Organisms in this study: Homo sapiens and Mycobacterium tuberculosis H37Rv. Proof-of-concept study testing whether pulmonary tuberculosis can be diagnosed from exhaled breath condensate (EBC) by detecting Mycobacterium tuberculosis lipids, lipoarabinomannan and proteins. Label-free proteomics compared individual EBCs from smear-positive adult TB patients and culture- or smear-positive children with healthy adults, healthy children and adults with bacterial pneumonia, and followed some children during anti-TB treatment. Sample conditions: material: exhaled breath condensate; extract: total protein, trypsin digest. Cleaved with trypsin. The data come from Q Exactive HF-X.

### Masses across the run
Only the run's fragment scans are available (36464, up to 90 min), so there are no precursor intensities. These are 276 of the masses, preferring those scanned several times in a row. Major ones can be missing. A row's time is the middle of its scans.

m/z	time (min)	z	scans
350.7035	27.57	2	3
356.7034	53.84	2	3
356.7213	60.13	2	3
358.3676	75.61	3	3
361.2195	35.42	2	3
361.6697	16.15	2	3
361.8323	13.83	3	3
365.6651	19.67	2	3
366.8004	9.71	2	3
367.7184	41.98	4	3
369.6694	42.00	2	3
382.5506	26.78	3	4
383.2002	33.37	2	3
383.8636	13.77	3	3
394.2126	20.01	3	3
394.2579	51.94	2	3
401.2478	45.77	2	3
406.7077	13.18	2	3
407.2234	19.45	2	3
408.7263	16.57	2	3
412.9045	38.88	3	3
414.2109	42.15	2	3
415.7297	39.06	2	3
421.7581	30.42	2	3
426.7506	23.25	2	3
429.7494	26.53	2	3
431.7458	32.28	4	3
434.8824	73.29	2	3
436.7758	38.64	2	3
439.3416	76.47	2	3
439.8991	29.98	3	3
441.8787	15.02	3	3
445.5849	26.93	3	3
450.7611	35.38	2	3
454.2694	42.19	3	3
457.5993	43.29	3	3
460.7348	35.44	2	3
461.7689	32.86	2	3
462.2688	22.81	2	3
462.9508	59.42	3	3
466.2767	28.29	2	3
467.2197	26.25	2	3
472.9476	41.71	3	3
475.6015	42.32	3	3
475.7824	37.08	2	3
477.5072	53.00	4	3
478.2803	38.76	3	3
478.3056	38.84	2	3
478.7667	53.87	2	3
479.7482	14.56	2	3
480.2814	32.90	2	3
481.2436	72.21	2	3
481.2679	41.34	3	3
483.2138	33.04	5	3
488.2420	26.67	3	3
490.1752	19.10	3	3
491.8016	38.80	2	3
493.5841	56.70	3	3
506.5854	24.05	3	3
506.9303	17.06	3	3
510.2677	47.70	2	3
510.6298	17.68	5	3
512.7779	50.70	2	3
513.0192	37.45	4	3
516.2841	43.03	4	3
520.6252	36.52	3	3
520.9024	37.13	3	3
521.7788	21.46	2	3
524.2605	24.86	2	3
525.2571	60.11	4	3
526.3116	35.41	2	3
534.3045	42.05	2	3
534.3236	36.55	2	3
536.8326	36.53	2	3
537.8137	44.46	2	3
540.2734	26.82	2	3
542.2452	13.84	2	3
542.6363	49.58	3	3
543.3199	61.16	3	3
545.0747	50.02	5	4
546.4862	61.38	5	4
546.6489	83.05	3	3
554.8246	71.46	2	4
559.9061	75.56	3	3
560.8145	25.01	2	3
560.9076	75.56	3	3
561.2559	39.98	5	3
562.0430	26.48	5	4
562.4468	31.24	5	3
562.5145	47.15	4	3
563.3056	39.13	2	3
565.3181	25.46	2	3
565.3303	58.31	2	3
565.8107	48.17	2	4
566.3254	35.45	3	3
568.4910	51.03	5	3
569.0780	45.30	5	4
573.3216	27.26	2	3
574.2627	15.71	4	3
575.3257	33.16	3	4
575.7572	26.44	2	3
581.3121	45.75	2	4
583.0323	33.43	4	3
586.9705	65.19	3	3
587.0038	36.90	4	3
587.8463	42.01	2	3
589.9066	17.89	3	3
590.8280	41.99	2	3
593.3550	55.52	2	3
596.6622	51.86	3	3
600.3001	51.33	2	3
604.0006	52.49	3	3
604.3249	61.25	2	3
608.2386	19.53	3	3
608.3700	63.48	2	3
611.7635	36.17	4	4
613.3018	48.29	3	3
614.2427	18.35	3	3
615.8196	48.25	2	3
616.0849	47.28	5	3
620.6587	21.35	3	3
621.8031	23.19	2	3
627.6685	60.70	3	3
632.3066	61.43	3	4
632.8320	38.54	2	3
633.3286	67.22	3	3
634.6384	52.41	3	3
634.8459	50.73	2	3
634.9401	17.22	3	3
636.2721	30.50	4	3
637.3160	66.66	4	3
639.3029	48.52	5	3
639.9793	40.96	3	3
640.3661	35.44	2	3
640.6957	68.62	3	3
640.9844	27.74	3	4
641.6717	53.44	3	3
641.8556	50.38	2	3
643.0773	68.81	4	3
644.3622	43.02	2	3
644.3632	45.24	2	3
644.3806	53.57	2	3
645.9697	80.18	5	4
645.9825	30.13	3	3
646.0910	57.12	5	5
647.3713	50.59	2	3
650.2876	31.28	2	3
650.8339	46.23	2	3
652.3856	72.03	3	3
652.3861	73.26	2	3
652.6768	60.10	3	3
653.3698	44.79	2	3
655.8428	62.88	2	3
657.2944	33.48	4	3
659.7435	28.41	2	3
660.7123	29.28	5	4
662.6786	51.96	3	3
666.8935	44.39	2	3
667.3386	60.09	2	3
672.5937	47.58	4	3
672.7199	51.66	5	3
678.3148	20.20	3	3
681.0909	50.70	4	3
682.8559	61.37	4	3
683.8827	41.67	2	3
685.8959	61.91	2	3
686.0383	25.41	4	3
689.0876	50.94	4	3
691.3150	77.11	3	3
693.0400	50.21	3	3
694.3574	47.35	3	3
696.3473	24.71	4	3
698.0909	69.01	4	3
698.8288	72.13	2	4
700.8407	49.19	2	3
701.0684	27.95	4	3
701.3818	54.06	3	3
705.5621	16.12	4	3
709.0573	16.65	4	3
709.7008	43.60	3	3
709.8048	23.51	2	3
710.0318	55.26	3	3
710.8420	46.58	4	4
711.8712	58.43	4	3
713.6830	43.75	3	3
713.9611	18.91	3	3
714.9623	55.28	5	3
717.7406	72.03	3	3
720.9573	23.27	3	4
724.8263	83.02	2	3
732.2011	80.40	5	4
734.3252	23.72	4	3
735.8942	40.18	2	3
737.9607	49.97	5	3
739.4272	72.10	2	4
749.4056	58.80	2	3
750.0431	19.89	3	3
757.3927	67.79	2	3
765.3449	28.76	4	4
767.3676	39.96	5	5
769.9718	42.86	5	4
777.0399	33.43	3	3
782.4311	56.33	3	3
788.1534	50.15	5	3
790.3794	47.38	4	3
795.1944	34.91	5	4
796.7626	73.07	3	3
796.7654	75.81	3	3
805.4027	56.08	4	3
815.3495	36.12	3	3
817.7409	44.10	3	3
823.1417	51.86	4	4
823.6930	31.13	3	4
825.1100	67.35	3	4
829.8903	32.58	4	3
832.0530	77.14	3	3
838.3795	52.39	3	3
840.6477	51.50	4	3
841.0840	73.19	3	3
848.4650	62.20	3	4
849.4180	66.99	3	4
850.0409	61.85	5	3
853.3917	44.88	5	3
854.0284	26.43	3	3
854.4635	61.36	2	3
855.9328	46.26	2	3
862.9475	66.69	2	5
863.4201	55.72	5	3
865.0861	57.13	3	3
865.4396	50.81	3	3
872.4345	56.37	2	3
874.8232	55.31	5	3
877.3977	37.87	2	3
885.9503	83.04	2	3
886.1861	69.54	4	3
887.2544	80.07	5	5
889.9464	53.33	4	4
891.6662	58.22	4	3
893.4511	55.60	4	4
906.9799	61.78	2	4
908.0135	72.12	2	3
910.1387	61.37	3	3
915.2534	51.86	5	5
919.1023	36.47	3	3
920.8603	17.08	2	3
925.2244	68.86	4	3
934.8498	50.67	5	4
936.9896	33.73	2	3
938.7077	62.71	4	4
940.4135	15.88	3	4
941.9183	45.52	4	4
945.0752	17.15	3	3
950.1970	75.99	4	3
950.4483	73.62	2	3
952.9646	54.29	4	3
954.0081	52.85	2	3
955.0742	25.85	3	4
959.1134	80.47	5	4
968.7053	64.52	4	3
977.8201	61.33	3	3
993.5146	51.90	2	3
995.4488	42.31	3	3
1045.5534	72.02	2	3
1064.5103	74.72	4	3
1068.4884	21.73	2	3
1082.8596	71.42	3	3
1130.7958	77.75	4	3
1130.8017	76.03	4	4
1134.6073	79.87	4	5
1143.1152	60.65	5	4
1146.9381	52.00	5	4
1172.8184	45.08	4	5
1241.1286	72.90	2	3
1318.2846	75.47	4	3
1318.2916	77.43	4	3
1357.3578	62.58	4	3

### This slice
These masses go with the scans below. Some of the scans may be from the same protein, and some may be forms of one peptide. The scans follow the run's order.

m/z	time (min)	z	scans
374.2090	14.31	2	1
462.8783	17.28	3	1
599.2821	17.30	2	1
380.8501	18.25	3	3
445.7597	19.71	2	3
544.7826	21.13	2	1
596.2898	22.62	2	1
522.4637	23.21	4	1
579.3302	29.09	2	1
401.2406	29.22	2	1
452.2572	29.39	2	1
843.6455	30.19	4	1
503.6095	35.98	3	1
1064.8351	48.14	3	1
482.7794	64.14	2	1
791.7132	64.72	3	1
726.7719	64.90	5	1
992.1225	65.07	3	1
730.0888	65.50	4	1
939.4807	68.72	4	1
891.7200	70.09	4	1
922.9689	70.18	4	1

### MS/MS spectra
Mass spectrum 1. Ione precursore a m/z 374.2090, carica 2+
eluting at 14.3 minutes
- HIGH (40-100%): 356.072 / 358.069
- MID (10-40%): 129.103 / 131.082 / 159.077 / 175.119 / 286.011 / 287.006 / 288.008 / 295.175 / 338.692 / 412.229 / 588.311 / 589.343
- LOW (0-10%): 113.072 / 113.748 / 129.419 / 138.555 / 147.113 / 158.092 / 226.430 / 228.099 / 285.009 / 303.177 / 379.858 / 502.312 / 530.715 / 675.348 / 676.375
Identified fragments: {"y1 +R": 175.119, "y2 +Q": 303.177, "y4 +AK": 502.312, "y5 +S": 589.343, "y5++": 295.175, "y6 +S": 676.375, "y6++": 338.692, "b2 +AS": 159.077, "y1-NH3": 158.092, "b3-H2O": 228.099, "a2": 131.082}
Interpretation: ASSAKQR (98%)

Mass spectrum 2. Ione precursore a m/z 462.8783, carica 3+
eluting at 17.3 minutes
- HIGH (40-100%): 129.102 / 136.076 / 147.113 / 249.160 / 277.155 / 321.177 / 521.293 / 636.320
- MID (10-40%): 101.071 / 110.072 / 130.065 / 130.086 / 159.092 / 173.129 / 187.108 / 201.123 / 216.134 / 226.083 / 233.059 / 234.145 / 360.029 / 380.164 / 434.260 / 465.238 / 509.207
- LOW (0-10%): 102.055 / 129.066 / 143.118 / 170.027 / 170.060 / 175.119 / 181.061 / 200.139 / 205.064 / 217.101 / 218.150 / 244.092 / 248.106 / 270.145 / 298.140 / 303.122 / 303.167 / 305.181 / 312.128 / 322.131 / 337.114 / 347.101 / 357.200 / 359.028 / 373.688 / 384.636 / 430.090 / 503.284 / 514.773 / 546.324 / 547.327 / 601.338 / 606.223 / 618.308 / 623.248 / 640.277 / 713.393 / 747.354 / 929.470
Identified fragments: {"y1 +K": 147.113, "y2 +S": 234.145, "y3 +S": 321.177, "y4 +I": 434.260, "y5 +S": 521.293, "y6 +D": 636.320, "b2 +YI": 277.155, "b3 +C": 380.164, "b4 +E": 509.207, "b5 +N": 623.248, "y1-H2O": 129.102, "y1-NH3": 130.086, "y2-H2O": 216.134, "y3-H2O": 303.167, "y5-H2O": 503.284, "y6-H2O": 618.308, "y7-NH3": 747.354, "y7-H2O++": 373.688, "b5-NH3": 606.223, "a2": 249.160, "internal SI-CO": 173.129, "internal SI": 201.123, "internal CE-CO": 205.064, "internal IC": 217.101, "internal EN-H2O": 226.083, "internal CE": 233.059, "internal EN": 244.092, "internal CEN": 347.101, "imm Q": 101.071, "imm E": 102.055, "imm Y": 136.076}
Interpretation: YICENQDSISSK (99%)

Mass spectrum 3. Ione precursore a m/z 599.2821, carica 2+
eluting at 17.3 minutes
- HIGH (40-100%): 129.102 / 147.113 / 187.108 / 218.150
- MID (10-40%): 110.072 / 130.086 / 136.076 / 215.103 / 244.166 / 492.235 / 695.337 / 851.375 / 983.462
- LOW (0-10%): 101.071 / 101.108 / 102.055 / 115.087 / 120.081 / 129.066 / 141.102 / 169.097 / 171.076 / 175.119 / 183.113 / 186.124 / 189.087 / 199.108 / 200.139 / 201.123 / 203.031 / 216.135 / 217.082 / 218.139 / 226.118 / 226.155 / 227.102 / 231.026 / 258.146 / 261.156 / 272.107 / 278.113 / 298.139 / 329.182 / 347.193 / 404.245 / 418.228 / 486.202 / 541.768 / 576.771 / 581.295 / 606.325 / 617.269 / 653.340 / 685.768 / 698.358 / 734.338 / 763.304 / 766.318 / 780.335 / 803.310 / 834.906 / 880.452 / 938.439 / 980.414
Identified fragments: {"y1 +K": 147.113, "y2 +A": 218.150, "y3 +E": 347.193, "y4 +A": 418.228, "y5 +Y": 581.295, "y6 +N": 695.337, "y8 +C[+57.0215]K": 983.462, "y8++": 492.235, "y9++ +V": 541.768, "b2 +DV": 215.103, "b5 +C[+57.0215]KN": 617.269, "b6 +Y": 780.335, "b7 +A": 851.375, "b8 +E": 980.414, "y1-H2O": 129.102, "y1-NH3": 130.086, "y2-H2O": 200.139, "y2-NH3": 201.123, "y3-H2O": 329.182, "b4-NH3": 486.202, "b6-NH3": 763.304, "a2": 187.108, "internal NY": 278.113, "imm K": 101.108, "imm E": 102.055, "imm Y": 136.076}
Interpretation: DVC[+57.0215]KNYAEAK (99%)

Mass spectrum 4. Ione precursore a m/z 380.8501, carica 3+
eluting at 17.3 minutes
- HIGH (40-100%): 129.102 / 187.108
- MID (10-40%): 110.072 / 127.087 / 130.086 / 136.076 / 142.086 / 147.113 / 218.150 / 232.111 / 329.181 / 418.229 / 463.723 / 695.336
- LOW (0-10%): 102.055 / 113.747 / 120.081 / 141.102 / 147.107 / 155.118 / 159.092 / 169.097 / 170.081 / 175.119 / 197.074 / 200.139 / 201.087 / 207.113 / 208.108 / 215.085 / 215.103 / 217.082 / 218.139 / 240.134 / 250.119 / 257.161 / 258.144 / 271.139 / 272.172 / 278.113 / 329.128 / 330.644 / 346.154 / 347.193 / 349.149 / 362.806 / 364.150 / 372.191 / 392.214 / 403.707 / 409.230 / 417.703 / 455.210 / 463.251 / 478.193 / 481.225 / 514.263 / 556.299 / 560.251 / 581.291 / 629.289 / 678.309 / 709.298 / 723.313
Compared with scan 3, the neutral mass is about 57.02 Da lighter. Recurring here: that scan's b2, y1, y2, y3, y4, y5 and y6. Moved by the same mass, divided by the ion's charge: scan 3's b5 to 560.251, b6 to 723.313, y8++ to 463.723.
Identified fragments: {"y1 +K": 147.113, "y2 +A": 218.150, "y3 +E": 347.193, "y4 +A": 418.229, "y5 +Y": 581.291, "y6 +N": 695.336, "y8++ +CK": 463.723, "b2 +DV": 215.103, "b5 +CKN": 560.251, "b6 +Y": 723.313, "y1-H2O": 129.102, "y1-NH3": 130.086, "y2-H2O": 200.139, "y3-H2O": 329.181, "y6-NH3": 678.309, "y7-NH3++": 403.707, "y8-NH3++": 455.210, "a2": 187.108, "internal AE": 201.087, "internal CK": 232.111, "internal NY-CO": 250.119, "internal NY": 278.113, "internal CKN": 346.154, "internal NYA": 349.149, "internal YAE": 364.150, "internal NYAE": 478.193, "imm E": 102.055, "imm Y": 136.076}
Interpretation: DVCKNYAEAK (99%)

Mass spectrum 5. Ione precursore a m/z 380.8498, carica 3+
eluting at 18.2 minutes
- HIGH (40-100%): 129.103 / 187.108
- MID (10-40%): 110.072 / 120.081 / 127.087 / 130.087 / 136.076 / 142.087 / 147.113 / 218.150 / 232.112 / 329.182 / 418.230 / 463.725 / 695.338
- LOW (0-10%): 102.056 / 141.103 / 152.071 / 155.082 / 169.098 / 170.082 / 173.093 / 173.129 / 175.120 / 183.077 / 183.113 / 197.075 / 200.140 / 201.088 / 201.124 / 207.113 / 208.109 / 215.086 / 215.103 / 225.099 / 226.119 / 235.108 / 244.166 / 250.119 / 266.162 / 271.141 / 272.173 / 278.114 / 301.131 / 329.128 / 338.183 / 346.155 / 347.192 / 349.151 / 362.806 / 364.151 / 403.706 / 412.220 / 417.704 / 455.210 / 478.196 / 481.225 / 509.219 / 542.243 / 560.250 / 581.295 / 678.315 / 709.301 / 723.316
The same precursor as scan 4. The peaks in common include that scan's b6, y1, y2, y3, y4, y5, y6 and y8++.
Identified fragments: {"y1 +K": 147.113, "y2 +A": 218.150, "y3 +E": 347.192, "y4 +A": 418.230, "y5 +Y": 581.295, "y6 +N": 695.338, "y7++ +K": 412.220, "y8++ +C": 463.725, "b2 +DV": 215.103, "b5 +CKN": 560.250, "b6 +Y": 723.316, "y1-H2O": 129.103, "y1-NH3": 130.087, "y2-H2O": 200.140, "y2-NH3": 201.124, "y3-H2O": 329.182, "y6-NH3": 678.315, "y7-NH3++": 403.706, "y8-NH3++": 455.210, "b5-H2O": 542.243, "a2": 187.108, "internal AE-CO": 173.093, "internal AE-H2O": 183.077, "internal AE": 201.088, "internal YA-CO": 207.113, "internal CK": 232.112, "internal YA": 235.108, "internal NY-CO": 250.119, "internal NY": 278.114, "internal CKN": 346.155, "internal NYA": 349.151, "internal YAE": 364.151, "internal NYAE": 478.196, "internal CKNY": 509.219, "imm E": 102.056, "imm Y": 136.076}
Interpretation: DVCKNYAEAK (99%)

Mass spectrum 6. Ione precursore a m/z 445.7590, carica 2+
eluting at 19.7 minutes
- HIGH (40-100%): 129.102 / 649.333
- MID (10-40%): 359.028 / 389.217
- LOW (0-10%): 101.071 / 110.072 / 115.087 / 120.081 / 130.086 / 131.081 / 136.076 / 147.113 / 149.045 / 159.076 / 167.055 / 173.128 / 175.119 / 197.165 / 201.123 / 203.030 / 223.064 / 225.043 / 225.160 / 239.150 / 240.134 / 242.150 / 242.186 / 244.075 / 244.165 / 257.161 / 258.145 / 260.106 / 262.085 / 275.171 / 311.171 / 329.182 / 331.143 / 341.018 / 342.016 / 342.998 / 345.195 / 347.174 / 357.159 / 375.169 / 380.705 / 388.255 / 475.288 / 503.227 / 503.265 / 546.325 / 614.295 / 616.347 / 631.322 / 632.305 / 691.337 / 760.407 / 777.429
Identified fragments: {"y1 +K": 147.113, "y2 +Q": 275.171, "y3 +L": 388.255, "y4 +S": 475.288, "y5 +A": 546.325, "y6 +C": 649.333, "y7 +K": 777.429, "y7++": 389.217, "b2 +LK": 242.186, "b3 +C": 345.195, "b5 +AS": 503.265, "b6 +L": 616.347, "y1-H2O": 129.102, "y1-NH3": 130.086, "y2-H2O": 257.161, "y2-NH3": 258.145, "y6-H2O": 631.322, "y6-NH3": 632.305, "y7-NH3": 760.407, "y7-NH3++": 380.705, "b2-NH3": 225.160, "internal CAS-H2O": 244.075, "internal CAS": 262.085, "internal SLQ-H2O": 311.171, "internal SLQ": 329.182, "internal CASL": 375.169, "imm Q": 101.071}
Interpretation: LKCASLQK (99%)

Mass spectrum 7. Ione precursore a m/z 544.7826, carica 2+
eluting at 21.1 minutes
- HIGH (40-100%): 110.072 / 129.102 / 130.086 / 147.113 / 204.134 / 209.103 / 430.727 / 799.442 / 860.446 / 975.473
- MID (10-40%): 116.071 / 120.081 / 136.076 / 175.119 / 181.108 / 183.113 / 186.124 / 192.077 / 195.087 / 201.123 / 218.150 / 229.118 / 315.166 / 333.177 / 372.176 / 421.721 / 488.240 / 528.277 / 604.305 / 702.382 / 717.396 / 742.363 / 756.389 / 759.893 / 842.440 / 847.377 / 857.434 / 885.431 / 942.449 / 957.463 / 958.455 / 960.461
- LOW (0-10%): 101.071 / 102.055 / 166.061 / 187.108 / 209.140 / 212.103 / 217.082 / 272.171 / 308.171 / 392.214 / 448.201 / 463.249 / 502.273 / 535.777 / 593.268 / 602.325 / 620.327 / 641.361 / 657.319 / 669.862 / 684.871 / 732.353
Identified fragments: {"y1 +K": 147.113, "y2 +G": 204.134, "y3 +E": 333.177, "y4 +D": 448.201, "y5 +R": 604.305, "y7 +E[+14.0157]L": 860.446, "y7++": 430.727, "y8 +D": 975.473, "y8++": 488.240, "b2 +LD": 229.118, "b3 +E[+14.0157]": 372.176, "b5 +LR": 641.361, "b6 +D": 756.389, "b7 +E": 885.431, "b8 +G": 942.449, "y1-H2O": 129.102, "y1-NH3": 130.086, "y2-H2O": 186.124, "y2-NH3": 187.108, "y3-H2O": 315.166, "y7-H2O": 842.440, "y7-H2O++": 421.721, "y8-H2O": 957.463, "y8-NH3": 958.455, "a2": 201.123, "a7": 857.434, "precursor-H2O++": 535.777, "internal DE[+14.0157]LR": 528.277, "imm E": 102.055}
Interpretation: LDE[+14.0157]LRDEGK (90%)

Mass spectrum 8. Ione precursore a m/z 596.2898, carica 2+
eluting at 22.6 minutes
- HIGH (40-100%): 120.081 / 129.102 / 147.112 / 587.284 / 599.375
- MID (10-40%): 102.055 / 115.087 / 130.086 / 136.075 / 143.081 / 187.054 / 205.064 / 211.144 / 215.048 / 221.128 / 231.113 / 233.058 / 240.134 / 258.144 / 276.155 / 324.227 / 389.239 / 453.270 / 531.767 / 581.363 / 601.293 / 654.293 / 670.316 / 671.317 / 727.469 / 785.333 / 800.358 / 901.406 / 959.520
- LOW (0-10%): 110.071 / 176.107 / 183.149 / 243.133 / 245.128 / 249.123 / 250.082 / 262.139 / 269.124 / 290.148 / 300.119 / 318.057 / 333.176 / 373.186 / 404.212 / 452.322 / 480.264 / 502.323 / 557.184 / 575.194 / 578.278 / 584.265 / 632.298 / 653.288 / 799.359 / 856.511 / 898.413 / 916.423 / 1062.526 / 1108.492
Identified fragments: {"y1 +K": 147.112, "y2 +E": 276.155, "y3 +L": 389.239, "y4 +L": 502.323, "y5 +P": 599.375, "y6 +K": 727.469, "y7 +E": 856.511, "y8 +C": 959.520, "y8++": 480.264, "y9 +C": 1062.526, "y9++": 531.767, "b2 +EC": 233.058, "b8": 916.423, "y1-H2O": 129.102, "y1-NH3": 130.086, "y2-H2O": 258.144, "y5-H2O": 581.363, "b2-H2O": 215.048, "b3-H2O": 318.057, "b5-H2O": 575.194, "b7-H2O": 785.333, "b8-H2O": 898.413, "a1": 102.055, "a2": 205.064, "precursor-H2O++": 587.284, "internal PL-CO": 183.149, "internal PL": 211.144, "internal LE": 243.133, "internal PLL": 324.227, "internal KPLL": 452.322, "internal PLLE": 453.270}
Interpretation: ECCEKPLLEK (99%)

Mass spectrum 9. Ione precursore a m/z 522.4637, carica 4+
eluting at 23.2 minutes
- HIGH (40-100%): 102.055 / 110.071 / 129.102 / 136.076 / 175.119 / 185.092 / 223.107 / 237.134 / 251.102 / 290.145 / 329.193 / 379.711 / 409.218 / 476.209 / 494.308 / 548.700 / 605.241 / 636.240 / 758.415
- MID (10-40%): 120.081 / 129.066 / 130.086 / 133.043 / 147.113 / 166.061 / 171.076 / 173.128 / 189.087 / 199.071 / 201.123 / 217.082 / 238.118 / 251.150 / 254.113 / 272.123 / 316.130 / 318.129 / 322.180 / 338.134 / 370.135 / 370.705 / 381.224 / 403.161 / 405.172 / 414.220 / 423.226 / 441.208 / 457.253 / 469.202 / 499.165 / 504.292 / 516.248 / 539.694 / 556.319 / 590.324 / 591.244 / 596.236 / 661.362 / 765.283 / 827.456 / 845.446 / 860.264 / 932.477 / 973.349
Identified fragments: {"y1 +R": 175.119, "y2 +D": 290.145, "y3 +D": 405.172, "y4 +A": 476.209, "y5 +C[+57.0215]": 636.240, "y6 +E": 765.283, "b2 +VH": 237.134, "b9++": 548.700, "b10++ +L": 605.241, "b9-H2O++": 539.694, "b10-H2O++": 596.236, "internal LEC[+57.0215]": 403.161, "internal LLEC[+57.0215]": 516.248, "imm E": 102.055, "imm H": 110.071, "imm C(cam)": 133.043}
Interpretation: VHTEC[+57.0215]C[+57.0215]HGDLLEC[+57.0215]ADDR (99%)
Probable second peptide in the scan: LSSPATLNSR, charge 2, m/z 523.28; its peaks: b2 201.123, y5 590.324, y6 661.362, y7 758.415, y8 845.446, y9 932.477

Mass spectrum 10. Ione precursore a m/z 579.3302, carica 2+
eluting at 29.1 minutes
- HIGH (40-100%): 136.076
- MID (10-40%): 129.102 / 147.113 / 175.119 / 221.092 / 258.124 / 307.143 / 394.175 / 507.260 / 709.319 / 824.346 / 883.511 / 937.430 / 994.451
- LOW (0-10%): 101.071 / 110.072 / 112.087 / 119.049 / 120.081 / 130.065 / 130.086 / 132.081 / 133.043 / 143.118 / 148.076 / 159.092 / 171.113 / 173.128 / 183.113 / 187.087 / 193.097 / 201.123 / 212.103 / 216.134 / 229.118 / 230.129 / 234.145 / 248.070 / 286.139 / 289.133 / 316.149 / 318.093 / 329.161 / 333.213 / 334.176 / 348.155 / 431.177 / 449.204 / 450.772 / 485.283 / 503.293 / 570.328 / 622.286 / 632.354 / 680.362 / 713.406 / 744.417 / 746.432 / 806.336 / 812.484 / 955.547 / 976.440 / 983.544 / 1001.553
Identified fragments: {"y1 +R": 175.119, "y4 +LSQ": 503.293, "y8++": 450.772, "b2 +AW": 258.124, "b3 +A": 329.161, "b9": 983.544, "y4-H2O": 485.283, "y6-NH3": 713.406, "y8-NH3": 883.511, "a2": 230.129, "a9": 955.547, "precursor-H2O++": 570.328, "imm Q": 101.071, "imm R-NH3": 112.087, "imm W": 159.092}
Interpretation: AWAVARLSQR (90%)

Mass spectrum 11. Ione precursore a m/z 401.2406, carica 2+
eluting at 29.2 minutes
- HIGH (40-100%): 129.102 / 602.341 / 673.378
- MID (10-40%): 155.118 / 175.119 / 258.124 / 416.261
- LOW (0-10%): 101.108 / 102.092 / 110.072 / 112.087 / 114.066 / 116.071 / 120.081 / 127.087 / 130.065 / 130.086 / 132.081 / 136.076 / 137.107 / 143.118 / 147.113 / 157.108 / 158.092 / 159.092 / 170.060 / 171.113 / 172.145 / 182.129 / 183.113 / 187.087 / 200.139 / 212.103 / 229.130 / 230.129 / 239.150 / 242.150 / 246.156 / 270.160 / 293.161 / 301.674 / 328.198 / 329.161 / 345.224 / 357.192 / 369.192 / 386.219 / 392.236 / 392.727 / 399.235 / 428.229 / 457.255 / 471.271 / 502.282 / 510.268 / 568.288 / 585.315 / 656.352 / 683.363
Identified fragments: {"y1 +R": 175.119, "y2 +A": 246.156, "y3 +V": 345.224, "y4 +A": 416.261, "y5 +W": 602.341, "y5++": 301.674, "y6 +A": 673.378, "b2 +KA": 200.139, "b3 +W": 386.219, "b4 +A": 457.255, "b4++": 229.130, "y1-H2O": 157.108, "y1-NH3": 158.092, "y3-NH3": 328.198, "y4-NH3": 399.235, "y5-NH3": 585.315, "y5-NH3++": 293.161, "y6-NH3": 656.352, "b2-H2O": 182.129, "b2-NH3": 183.113, "b3-NH3": 369.192, "a1": 101.108, "a2": 172.145, "precursor-H2O++": 392.236, "precursor-NH3++": 392.727, "internal AV-CO": 143.118, "internal AV": 171.113, "internal AW-CO": 230.129, "internal AVA": 242.150, "internal AW": 258.124, "internal AWA": 329.161, "internal WAV": 357.192, "internal AWAV": 428.229, "imm R-NH3": 112.087, "imm W": 159.092}
Interpretation: KAWAVAR (99%)

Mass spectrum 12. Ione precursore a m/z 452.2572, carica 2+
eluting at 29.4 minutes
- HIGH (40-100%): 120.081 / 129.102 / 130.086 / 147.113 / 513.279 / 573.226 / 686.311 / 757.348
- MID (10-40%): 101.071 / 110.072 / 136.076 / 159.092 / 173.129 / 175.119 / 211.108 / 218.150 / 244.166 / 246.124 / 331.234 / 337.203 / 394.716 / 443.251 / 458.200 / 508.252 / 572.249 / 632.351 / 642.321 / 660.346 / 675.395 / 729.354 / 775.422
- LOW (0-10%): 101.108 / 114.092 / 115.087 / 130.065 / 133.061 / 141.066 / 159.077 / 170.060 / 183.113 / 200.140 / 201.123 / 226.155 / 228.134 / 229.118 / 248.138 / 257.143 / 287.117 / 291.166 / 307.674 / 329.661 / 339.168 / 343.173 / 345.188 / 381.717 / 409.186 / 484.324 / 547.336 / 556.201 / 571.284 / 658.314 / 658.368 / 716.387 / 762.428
Identified fragments: {"y1 +K": 147.113, "y2 +P": 244.166, "y4 +RF": 547.336, "y5 +Q": 675.395, "y6 +S": 762.428, "y6++": 381.717, "b2 +[+27.9949]-LS": 229.118, "b4 +QR": 513.279, "b4++": 257.143, "b5 +F": 660.346, "y1-H2O": 129.102, "y1-NH3": 130.086, "y2-H2O": 226.155, "y5-NH3": 658.368, "b2-H2O": 211.108, "b3-H2O": 339.168, "b4-H2O++": 248.138, "a1": 114.092, "a2": 201.123, "a5": 632.351, "precursor-H2O++": 443.251, "imm Q": 101.071, "imm K": 101.108, "imm F": 120.081}
Interpretation: [+27.9949]-LSQRFPK (90%)

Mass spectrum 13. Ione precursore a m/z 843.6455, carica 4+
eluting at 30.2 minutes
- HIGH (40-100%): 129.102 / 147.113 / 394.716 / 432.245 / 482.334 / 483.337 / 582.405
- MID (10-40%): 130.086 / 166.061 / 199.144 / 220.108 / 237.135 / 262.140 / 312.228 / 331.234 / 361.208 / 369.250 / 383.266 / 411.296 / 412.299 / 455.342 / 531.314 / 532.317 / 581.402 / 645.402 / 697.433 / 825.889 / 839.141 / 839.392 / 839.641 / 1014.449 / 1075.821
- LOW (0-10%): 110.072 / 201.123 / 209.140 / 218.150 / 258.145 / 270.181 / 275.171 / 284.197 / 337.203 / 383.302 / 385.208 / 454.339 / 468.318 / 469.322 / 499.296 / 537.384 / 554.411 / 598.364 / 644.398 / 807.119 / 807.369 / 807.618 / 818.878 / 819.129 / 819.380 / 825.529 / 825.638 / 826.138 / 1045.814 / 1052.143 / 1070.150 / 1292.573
Identified fragments: -
Interpretation: unidentified

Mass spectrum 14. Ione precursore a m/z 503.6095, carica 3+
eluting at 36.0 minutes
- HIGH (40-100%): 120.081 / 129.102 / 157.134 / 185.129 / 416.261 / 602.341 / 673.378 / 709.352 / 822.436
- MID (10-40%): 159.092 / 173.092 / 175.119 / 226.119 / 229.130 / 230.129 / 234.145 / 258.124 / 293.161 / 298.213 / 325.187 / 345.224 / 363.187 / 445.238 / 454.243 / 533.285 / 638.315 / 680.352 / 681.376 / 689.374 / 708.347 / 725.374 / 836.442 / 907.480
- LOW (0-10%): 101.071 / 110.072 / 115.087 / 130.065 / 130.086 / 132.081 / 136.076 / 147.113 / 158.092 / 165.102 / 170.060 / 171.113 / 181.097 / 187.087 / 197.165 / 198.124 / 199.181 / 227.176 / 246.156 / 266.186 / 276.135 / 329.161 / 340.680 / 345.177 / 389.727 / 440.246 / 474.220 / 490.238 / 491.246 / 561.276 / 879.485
Against scan 11, this peptide measures about 707.34 Da heavier. Shared peaks include scan 11's y1, y2, y3, y4, y5 and y6. Shifted by that mass: that scan's b2 to 907.480 (b8 here).
Identified fragments: {"y1 +R": 175.119, "y2 +A": 246.156, "y3 +V": 345.224, "y4 +A": 416.261, "y5 +W": 602.341, "y6 +A": 673.378, "y12++": 681.376, "b4": 490.238, "b5 +A": 561.276, "b6 +F": 708.347, "b7 +K": 836.442, "b8 +A": 907.480, "b8++": 454.243, "y1-NH3": 158.092, "y2-NH3": 229.130, "y5-NH3++": 293.161, "b2-H2O": 187.087, "b8-H2O++": 445.238, "a5": 533.285, "a6": 680.352, "a8": 879.485, "internal AV": 171.113, "internal AW-CO": 230.129, "internal AW": 258.124, "internal AWA": 329.161, "imm F": 120.081, "imm W": 159.092}
Interpretation: FGERAFKAWAVAR (99%)
Probable second peptide in the scan: ALLAFQESK, charge 2, m/z 503.78; its peaks: y1 147.113, b2 185.129, y2 234.145, b3 298.213, y3 363.187, y4 491.246, y5 638.315, y6 709.352, y7 822.436

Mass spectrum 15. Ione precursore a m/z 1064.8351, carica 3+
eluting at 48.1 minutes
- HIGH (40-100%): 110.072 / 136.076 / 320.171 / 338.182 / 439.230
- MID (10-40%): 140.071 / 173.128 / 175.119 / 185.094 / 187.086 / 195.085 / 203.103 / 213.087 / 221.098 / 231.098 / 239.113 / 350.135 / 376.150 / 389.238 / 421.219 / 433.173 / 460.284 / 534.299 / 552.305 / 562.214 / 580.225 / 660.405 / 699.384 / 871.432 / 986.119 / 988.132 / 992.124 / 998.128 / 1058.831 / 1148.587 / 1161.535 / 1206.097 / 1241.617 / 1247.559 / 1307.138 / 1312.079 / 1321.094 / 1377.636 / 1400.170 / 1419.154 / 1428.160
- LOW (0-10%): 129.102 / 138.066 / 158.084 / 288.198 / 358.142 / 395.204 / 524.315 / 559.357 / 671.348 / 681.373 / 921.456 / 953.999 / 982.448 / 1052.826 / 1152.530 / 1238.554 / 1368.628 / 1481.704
Identified fragments: {"y21++": 1161.535, "y23++ +GD": 1247.559, "y24++ +F": 1321.094, "y25++ +L": 1377.636, "y26++ +T": 1428.160, "y27+++ +H": 998.128, "b3 +SLH": 338.182, "b4 +T": 439.230, "b6 +LF": 699.384, "b8 +GD": 871.432, "y1-H2O": 129.102, "y21-H2O++": 1152.530, "y23-H2O++": 1238.554, "y24-H2O++": 1312.079, "y25-H2O++": 1368.628, "y26-H2O++": 1419.154, "b3-H2O": 320.171, "b4-H2O": 421.219, "b5-H2O": 534.299, "b6-H2O": 681.373, "a2": 173.128, "precursor-H2O+++": 1058.831, "internal ET-CO": 203.103, "internal ET-H2O": 213.087, "internal ET": 231.098, "internal HT": 239.113, "internal YGE": 350.135, "imm H": 110.072, "imm Y": 136.076}
Interpretation: SLHTLFGDKLCTVATLRETYGEM[+15.9949]ADCCAK (60%)

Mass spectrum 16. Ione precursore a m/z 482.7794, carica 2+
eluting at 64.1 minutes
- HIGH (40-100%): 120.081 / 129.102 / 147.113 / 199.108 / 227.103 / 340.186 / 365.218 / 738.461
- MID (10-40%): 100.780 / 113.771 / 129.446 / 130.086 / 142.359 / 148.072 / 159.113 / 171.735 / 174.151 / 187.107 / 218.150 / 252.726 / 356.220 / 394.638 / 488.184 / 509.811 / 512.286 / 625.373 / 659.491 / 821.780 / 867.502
Identified fragments: {"y1 +K": 147.113, "y2 +A": 218.150, "y3 +F": 365.218, "y4 +F": 512.286, "y5 +L": 625.373, "y6 +L": 738.461, "y7 +E": 867.502, "b2 +PE": 227.103, "b3 +L": 340.186, "y1-H2O": 129.102, "y1-NH3": 130.086, "a2": 199.108, "internal ELL": 356.220, "imm F": 120.081}
Interpretation: PELLFFAK (99%)

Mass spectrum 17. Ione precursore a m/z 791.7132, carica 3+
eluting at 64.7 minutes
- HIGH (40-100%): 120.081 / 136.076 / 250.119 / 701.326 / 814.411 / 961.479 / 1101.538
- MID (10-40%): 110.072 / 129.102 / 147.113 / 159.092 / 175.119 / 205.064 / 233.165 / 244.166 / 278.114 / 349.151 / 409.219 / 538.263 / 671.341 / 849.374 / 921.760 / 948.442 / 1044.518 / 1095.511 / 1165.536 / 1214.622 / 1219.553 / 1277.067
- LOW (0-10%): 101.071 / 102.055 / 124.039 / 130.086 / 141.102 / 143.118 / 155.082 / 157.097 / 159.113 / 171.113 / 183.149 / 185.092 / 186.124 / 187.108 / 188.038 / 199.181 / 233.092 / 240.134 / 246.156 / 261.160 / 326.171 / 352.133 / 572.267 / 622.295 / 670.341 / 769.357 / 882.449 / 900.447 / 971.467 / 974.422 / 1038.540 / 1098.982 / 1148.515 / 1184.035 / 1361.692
Identified fragments: {"y1 +R": 175.119, "y2 +A": 246.156, "y3 +Y": 409.219, "y4 +E": 538.263, "y5 +Y": 701.326, "y6 +L": 814.411, "y7 +F": 961.479, "y9 +GM[+15.9949]": 1165.536, "b2 +NY": 278.114, "b3 +A": 349.151, "b7": 849.374, "b8 +V": 948.442, "b9 +F": 1095.511, "y8-CH4SO": 1044.518, "y9-CH4SO": 1101.538, "y9-NH3": 1148.515, "y10-CH4SO": 1214.622, "y11-CH4SO": 1361.692, "a2": 250.119, "internal LG-CO": 143.118, "internal LG": 171.113, "internal GM[+15.9949]": 205.064, "internal FL-CO": 233.165, "internal FL": 261.160, "internal GM[+15.9949]F": 352.133, "imm E": 102.055, "imm F": 120.081, "imm Y": 136.076}
Interpretation: NYAEAK[+57.0215]DVFLGM[+15.9949]FLYEYAR (60%); or NYAE[+57.0215]AKDVFLGM[+15.9949]FLYEYAR (5%); or NYAEAKD[+57.0215]VFLGM[+15.9949]FLYEYAR (5%)

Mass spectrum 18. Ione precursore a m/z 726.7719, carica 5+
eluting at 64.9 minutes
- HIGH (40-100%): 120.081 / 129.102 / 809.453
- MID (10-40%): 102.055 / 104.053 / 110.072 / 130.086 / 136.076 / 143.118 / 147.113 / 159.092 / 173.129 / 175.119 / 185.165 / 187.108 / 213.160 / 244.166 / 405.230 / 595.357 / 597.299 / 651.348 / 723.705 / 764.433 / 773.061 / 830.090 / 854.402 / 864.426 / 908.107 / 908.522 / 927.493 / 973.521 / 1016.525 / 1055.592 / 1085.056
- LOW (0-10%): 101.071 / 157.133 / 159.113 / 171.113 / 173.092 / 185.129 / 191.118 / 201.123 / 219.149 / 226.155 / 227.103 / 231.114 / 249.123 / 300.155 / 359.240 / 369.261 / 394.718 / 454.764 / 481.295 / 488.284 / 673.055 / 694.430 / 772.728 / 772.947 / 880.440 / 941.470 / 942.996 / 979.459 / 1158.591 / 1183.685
Identified fragments: {"y1 +R": 175.119, "y3 +IA": 359.240, "y4 +E": 488.284, "y5 +Y": 651.348, "y6 +L": 764.433, "y7 +Y": 927.493, "y8 +K": 1055.592, "y9 +K": 1183.685, "y12++ +TFL": 772.947, "y16++": 1016.525, "y17++ +H": 1085.056, "y17+++": 723.705, "y18++ +F": 1158.591, "y18+++": 772.728, "y20+++ +TA": 830.090, "y21+++ +C": 864.426, "y22+++ +M": 908.107, "b2 +LV": 213.160, "b3 +R": 369.261, "b5 +PE": 595.357, "b6 +V": 694.430, "b7 +D": 809.453, "b7++": 405.230, "b8 +V": 908.522, "b8++": 454.764, "a2": 185.165, "internal IA-CO": 157.133, "internal TA": 173.092, "internal IA": 185.129, "internal PE": 227.103, "internal TF-H2O": 231.114, "internal TF": 249.123, "imm E": 102.055, "imm M": 104.053, "imm H": 110.072, "imm F": 120.081, "imm Y": 136.076, "y18+++ iso1": 773.061}
Interpretation: LVRPEVDVMCTAFHDNEETFLKKYLYEIAR (99%)

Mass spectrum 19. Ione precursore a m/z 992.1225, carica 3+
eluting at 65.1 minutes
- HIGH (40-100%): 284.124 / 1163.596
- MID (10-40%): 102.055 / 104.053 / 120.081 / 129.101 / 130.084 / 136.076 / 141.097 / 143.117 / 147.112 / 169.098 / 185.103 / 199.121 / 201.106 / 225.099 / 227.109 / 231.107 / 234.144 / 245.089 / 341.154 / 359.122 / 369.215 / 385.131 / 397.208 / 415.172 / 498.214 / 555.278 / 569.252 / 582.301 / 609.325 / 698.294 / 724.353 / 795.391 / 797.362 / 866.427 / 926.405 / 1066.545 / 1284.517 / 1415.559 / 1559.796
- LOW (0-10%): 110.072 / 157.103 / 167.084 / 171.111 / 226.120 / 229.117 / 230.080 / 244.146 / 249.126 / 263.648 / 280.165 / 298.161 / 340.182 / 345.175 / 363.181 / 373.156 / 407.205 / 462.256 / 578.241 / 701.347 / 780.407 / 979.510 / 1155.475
Identified fragments: {"y1 +K": 147.112, "y2 +S": 234.144, "y4 +VE": 462.256, "y5 +F": 609.325, "y6 +D": 724.353, "y7 +A": 795.391, "y8 +A": 866.427, "y9 +L": 979.510, "y10 +S": 1066.545, "y11 +P": 1163.596, "y11++": 582.301, "y15": 1559.796, "y15++": 780.407, "b2 +SH": 225.099, "b3 +C[+57.0215]": 385.131, "b4 +I": 498.214, "b5 +A": 569.252, "b6 +E": 698.294, "b7 +V": 797.362, "b8 +E": 926.405, "b10 +ND": 1155.475, "b10++": 578.241, "b11 +E": 1284.517, "b12 +M": 1415.559, "y1-NH3": 130.084, "y3-H2O": 345.175, "internal PA": 169.098, "internal EV": 229.117, "internal ND": 230.080, "internal PAD": 284.124, "internal END": 359.122, "internal PSLA": 369.215, "internal PADL": 397.208, "internal PSLAAD": 555.278, "imm E": 102.055, "imm M": 104.053, "imm H": 110.072, "imm F": 120.081}
Interpretation: SHC[+57.0215]IAEVENDEMPADLPSLAADFVESK (99%)

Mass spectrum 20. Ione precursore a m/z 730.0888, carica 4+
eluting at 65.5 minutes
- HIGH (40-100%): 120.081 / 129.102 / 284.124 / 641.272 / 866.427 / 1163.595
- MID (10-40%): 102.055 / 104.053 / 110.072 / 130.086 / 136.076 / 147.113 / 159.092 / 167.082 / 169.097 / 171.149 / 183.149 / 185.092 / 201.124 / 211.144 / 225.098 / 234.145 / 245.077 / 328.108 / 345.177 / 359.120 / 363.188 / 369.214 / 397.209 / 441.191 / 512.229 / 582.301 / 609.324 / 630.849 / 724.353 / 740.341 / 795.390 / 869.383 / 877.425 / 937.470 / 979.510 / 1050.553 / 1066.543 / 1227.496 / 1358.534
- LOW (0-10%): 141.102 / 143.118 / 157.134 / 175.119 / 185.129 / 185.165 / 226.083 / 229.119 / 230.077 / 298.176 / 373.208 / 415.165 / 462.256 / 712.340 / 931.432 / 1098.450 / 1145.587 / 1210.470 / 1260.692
Against scan 19, the neutral mass is about 57.02 Da lighter. Shared peaks include that scan's y5, y6, y7, y8, y9, y10, y11 and y11++. Shifted by that mass: that scan's b3 to 328.108, b4 to 441.191, b5 to 512.229, b6 to 641.272, b7 to 740.341.
Identified fragments: {"y1 +K": 147.113, "y2 +S": 234.145, "y3 +E": 363.188, "y4 +V": 462.256, "y5 +F": 609.324, "y6 +D": 724.353, "y7 +A": 795.390, "y8 +A": 866.427, "y9 +L": 979.510, "y10 +S": 1066.543, "y11 +P": 1163.595, "y11++": 582.301, "b2 +SH": 225.098, "b3 +C": 328.108, "b4 +I": 441.191, "b5 +A": 512.229, "b6 +E": 641.272, "b7 +V": 740.341, "b8 +E": 869.383, "b10 +ND": 1098.450, "b11 +E": 1227.496, "b12 +M": 1358.534, "y1-H2O": 129.102, "y1-NH3": 130.086, "y3-H2O": 345.177, "y11-H2O": 1145.587, "b11-NH3": 1210.470, "internal PA-CO": 141.102, "internal IA-CO": 157.134, "internal PS-H2O": 167.082, "internal PA": 169.097, "internal LP-CO": 183.149, "internal PS": 185.092, "internal IA": 185.129, "internal SL": 201.124, "internal LP": 211.144, "internal EV": 229.119, "internal ND": 230.077, "internal DE": 245.077, "internal PAD": 284.124, "internal LPS": 298.176, "internal END": 359.120, "internal PSLA": 369.214, "internal PADL": 397.209, "internal MPAD": 415.165, "imm E": 102.055, "imm M": 104.053, "imm H": 110.072, "imm F": 120.081}
Interpretation: SHCIAEVENDEMPADLPSLAADFVESK (99%)

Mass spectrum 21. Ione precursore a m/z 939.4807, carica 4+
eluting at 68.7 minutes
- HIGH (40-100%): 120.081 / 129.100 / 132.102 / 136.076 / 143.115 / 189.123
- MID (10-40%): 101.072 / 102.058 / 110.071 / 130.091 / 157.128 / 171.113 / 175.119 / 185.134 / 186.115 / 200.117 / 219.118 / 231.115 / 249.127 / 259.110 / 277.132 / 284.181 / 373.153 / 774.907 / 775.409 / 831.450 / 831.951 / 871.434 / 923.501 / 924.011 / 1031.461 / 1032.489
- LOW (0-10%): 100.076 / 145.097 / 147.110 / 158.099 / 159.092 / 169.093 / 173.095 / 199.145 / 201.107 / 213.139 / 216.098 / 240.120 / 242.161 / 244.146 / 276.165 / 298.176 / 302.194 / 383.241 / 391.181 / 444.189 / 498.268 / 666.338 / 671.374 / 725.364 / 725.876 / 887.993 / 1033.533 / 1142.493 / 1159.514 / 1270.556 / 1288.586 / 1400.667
Identified fragments: {"y3 +HVK": 383.241, "y4 +D": 498.268, "y7 +PFE": 871.434, "y8 +C[+57.0215]": 1031.461, "y9 +Q": 1159.514, "y11 +LQ": 1400.667, "b13++": 774.907, "b14++ +L": 831.450, "b15++ +I": 887.993, "b16++ +A": 923.501, "y9-NH3": 1142.493, "y10-NH3": 1270.556, "imm Q": 101.072, "imm H": 110.071, "imm F": 120.081, "imm Y": 136.076, "b13++ iso1": 775.409, "b14++ iso1": 831.951}
Interpretation: FKDLGEENFK[+57.0215]ALVLIAFAQYLQQC[+57.0215]PFEDHVK (20%); or FK[+57.0215]DLGEENFKALVLIAFAQYLQQC[+57.0215]PFEDHVK (10%)

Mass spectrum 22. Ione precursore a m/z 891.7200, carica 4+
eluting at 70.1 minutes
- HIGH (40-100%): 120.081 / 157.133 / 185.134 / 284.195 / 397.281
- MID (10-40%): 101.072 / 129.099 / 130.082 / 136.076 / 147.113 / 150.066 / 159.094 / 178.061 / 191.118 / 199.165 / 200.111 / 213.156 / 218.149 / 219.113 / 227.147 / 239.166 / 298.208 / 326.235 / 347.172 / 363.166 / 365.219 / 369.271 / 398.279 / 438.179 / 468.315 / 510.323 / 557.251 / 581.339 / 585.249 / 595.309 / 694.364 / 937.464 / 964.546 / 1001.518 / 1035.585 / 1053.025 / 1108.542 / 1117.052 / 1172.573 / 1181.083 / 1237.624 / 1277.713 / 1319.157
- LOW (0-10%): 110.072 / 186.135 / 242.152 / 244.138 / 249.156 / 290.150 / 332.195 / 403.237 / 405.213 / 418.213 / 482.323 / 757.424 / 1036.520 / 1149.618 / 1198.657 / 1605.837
Identified fragments: {"y1 +K": 147.113, "y2 +A": 218.149, "y3 +F": 365.219, "y5 +TE": 595.309, "y8 +NEV": 937.464, "y10 +LV": 1149.618, "y11 +K": 1277.713, "y13++ +HV": 757.424, "y17++": 1001.518, "y18++ +C": 1053.025, "y19++ +Q": 1117.052, "y20++ +Q": 1181.083, "y21++ +L": 1237.624, "y22++ +Y": 1319.157, "b3 +ALV": 284.195, "b4 +L": 397.281, "y19-NH3++": 1108.542, "y20-NH3++": 1172.573, "a2": 157.133, "internal AF-CO": 191.118, "internal AF": 219.113, "internal LQ": 242.152, "internal AFA": 290.150, "internal IAF": 332.195, "internal FAQ": 347.172, "internal AQY": 363.166, "internal IAFA": 403.237, "internal QYL": 405.213, "imm Q": 101.072, "imm H": 110.072, "imm F": 120.081, "imm Y": 136.076}
Interpretation: ALVLIAFAQYLQQCPFEDHVKLVNEVTEFAK (99%)

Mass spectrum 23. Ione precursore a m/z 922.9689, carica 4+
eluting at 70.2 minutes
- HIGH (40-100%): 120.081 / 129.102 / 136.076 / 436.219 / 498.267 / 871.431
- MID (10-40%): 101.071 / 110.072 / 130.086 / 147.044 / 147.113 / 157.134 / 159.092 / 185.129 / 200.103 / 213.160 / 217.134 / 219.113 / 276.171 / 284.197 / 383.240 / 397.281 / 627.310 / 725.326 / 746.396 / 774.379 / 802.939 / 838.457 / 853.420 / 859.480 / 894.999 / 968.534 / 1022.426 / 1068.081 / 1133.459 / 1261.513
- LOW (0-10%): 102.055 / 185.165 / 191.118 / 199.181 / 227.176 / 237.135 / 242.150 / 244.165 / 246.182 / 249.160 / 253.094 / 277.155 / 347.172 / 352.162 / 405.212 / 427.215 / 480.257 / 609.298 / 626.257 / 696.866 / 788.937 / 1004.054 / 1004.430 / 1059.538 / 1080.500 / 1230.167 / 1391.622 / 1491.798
Identified fragments: {"y1 +K": 147.113, "y2 +V": 246.182, "y3 +H": 383.240, "y4 +D": 498.267, "y5 +E": 627.310, "y6 +F": 774.379, "y7 +P": 871.431, "y7++": 436.219, "y8 +C[+47.9847]": 1022.426, "y11 +LQQ": 1391.622, "b2 +FK": 276.171, "b9": 1080.500, "b11+++ +KA": 427.215, "b12++ +L": 696.866, "b13 +V": 1491.798, "b13++": 746.396, "b14++ +L": 802.939, "b15++ +I": 859.480, "b16++ +A": 894.999, "b17++ +F": 968.534, "b18++ +A": 1004.054, "b19++ +Q": 1068.081, "y1-H2O": 129.102, "y1-NH3": 130.086, "y4-H2O": 480.257, "y5-H2O": 609.298, "y7-H2O": 853.420, "y9-NH3": 1133.459, "y10-NH3": 1261.513, "internal AL-CO": 157.134, "internal AL": 185.129, "internal LV-CO": 185.165, "internal AF-CO": 191.118, "internal LI-CO": 199.181, "internal AQ": 200.103, "internal LV": 213.160, "internal AF": 219.113, "internal LI": 227.176, "internal HV": 237.135, "internal LQ": 242.150, "internal YL-CO": 249.160, "internal DH": 253.094, "internal YL": 277.155, "internal ALV": 284.197, "internal FAQ": 347.172, "internal DHV": 352.162, "internal ALVL": 397.281, "internal QYL": 405.212, "internal PFEDH": 626.257, "internal PFEDHV": 725.326, "imm Q": 101.071, "imm E": 102.055, "imm H": 110.072, "imm F": 120.081, "imm Y": 136.076}
Interpretation: FKDLGEENFKALVLIAFAQYLQQC[+47.9847]PFEDHVK (90%)

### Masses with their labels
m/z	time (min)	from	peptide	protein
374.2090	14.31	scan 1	ASSAKQR	ALB
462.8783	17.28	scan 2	YICENQDSISSK	ALB
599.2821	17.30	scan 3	DVC[+57.0215]KNYAEAK	ALB
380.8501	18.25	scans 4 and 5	DVCKNYAEAK	ALB
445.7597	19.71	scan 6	LKCASLQK	ALB
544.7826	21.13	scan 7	LDE[+14.0157]LRDEGK	ALB
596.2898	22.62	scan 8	ECCEKPLLEK	ALB
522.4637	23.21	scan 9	VHTEC[+57.0215]C[+57.0215]HGDLLEC[+57.0215]ADDR	ALB
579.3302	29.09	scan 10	AWAVARLSQR	ALB
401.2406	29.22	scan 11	KAWAVAR	ALB (or a close relative)
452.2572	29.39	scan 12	[+27.9949]-LSQRFPK	ALB
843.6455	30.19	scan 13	unknown	-
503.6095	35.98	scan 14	FGERAFKAWAVAR	ALB
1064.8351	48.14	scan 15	SLHTLFGDKLCTVATLRETYGEM[+15.9949]ADCCAK (uncertain)	ALB, if the peptide is right
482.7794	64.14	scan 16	PELLFFAK	ALB
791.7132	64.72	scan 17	NYAEAK[+57.0215]DVFLGM[+15.9949]FLYEYAR (uncertain)	ALB, if the peptide is right
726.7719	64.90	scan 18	LVRPEVDVMCTAFHDNEETFLKKYLYEIAR	ALB
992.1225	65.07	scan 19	SHC[+57.0215]IAEVENDEMPADLPSLAADFVESK	ALB
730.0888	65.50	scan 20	SHCIAEVENDEMPADLPSLAADFVESK	ALB
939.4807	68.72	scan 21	FKDLGEENFK[+57.0215]ALVLIAFAQYLQQC[+57.0215]PFEDHVK (only a guess)	ALB, if the peptide is right
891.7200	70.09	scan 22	ALVLIAFAQYLQQCPFEDHVKLVNEVTEFAK	ALB
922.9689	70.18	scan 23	FKDLGEENFKALVLIAFAQYLQQC[+47.9847]PFEDHVK	ALB

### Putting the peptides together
- Scans 1, 2, 3, 4, 5, 6, 7, 8, 9, 10, 11, 12, 14, 16, 18, 19, 20, 22 and 23: 16 peptides of Albumin (ALB, P02768). These scans cover residues 35-75, 139-168, 176-183, 206-249, 265-281, 287-298 and 301-347 of its 609 residues. 1 of the peptides could also come from a close relative. Scans 15, 17 and 21 may belong here too.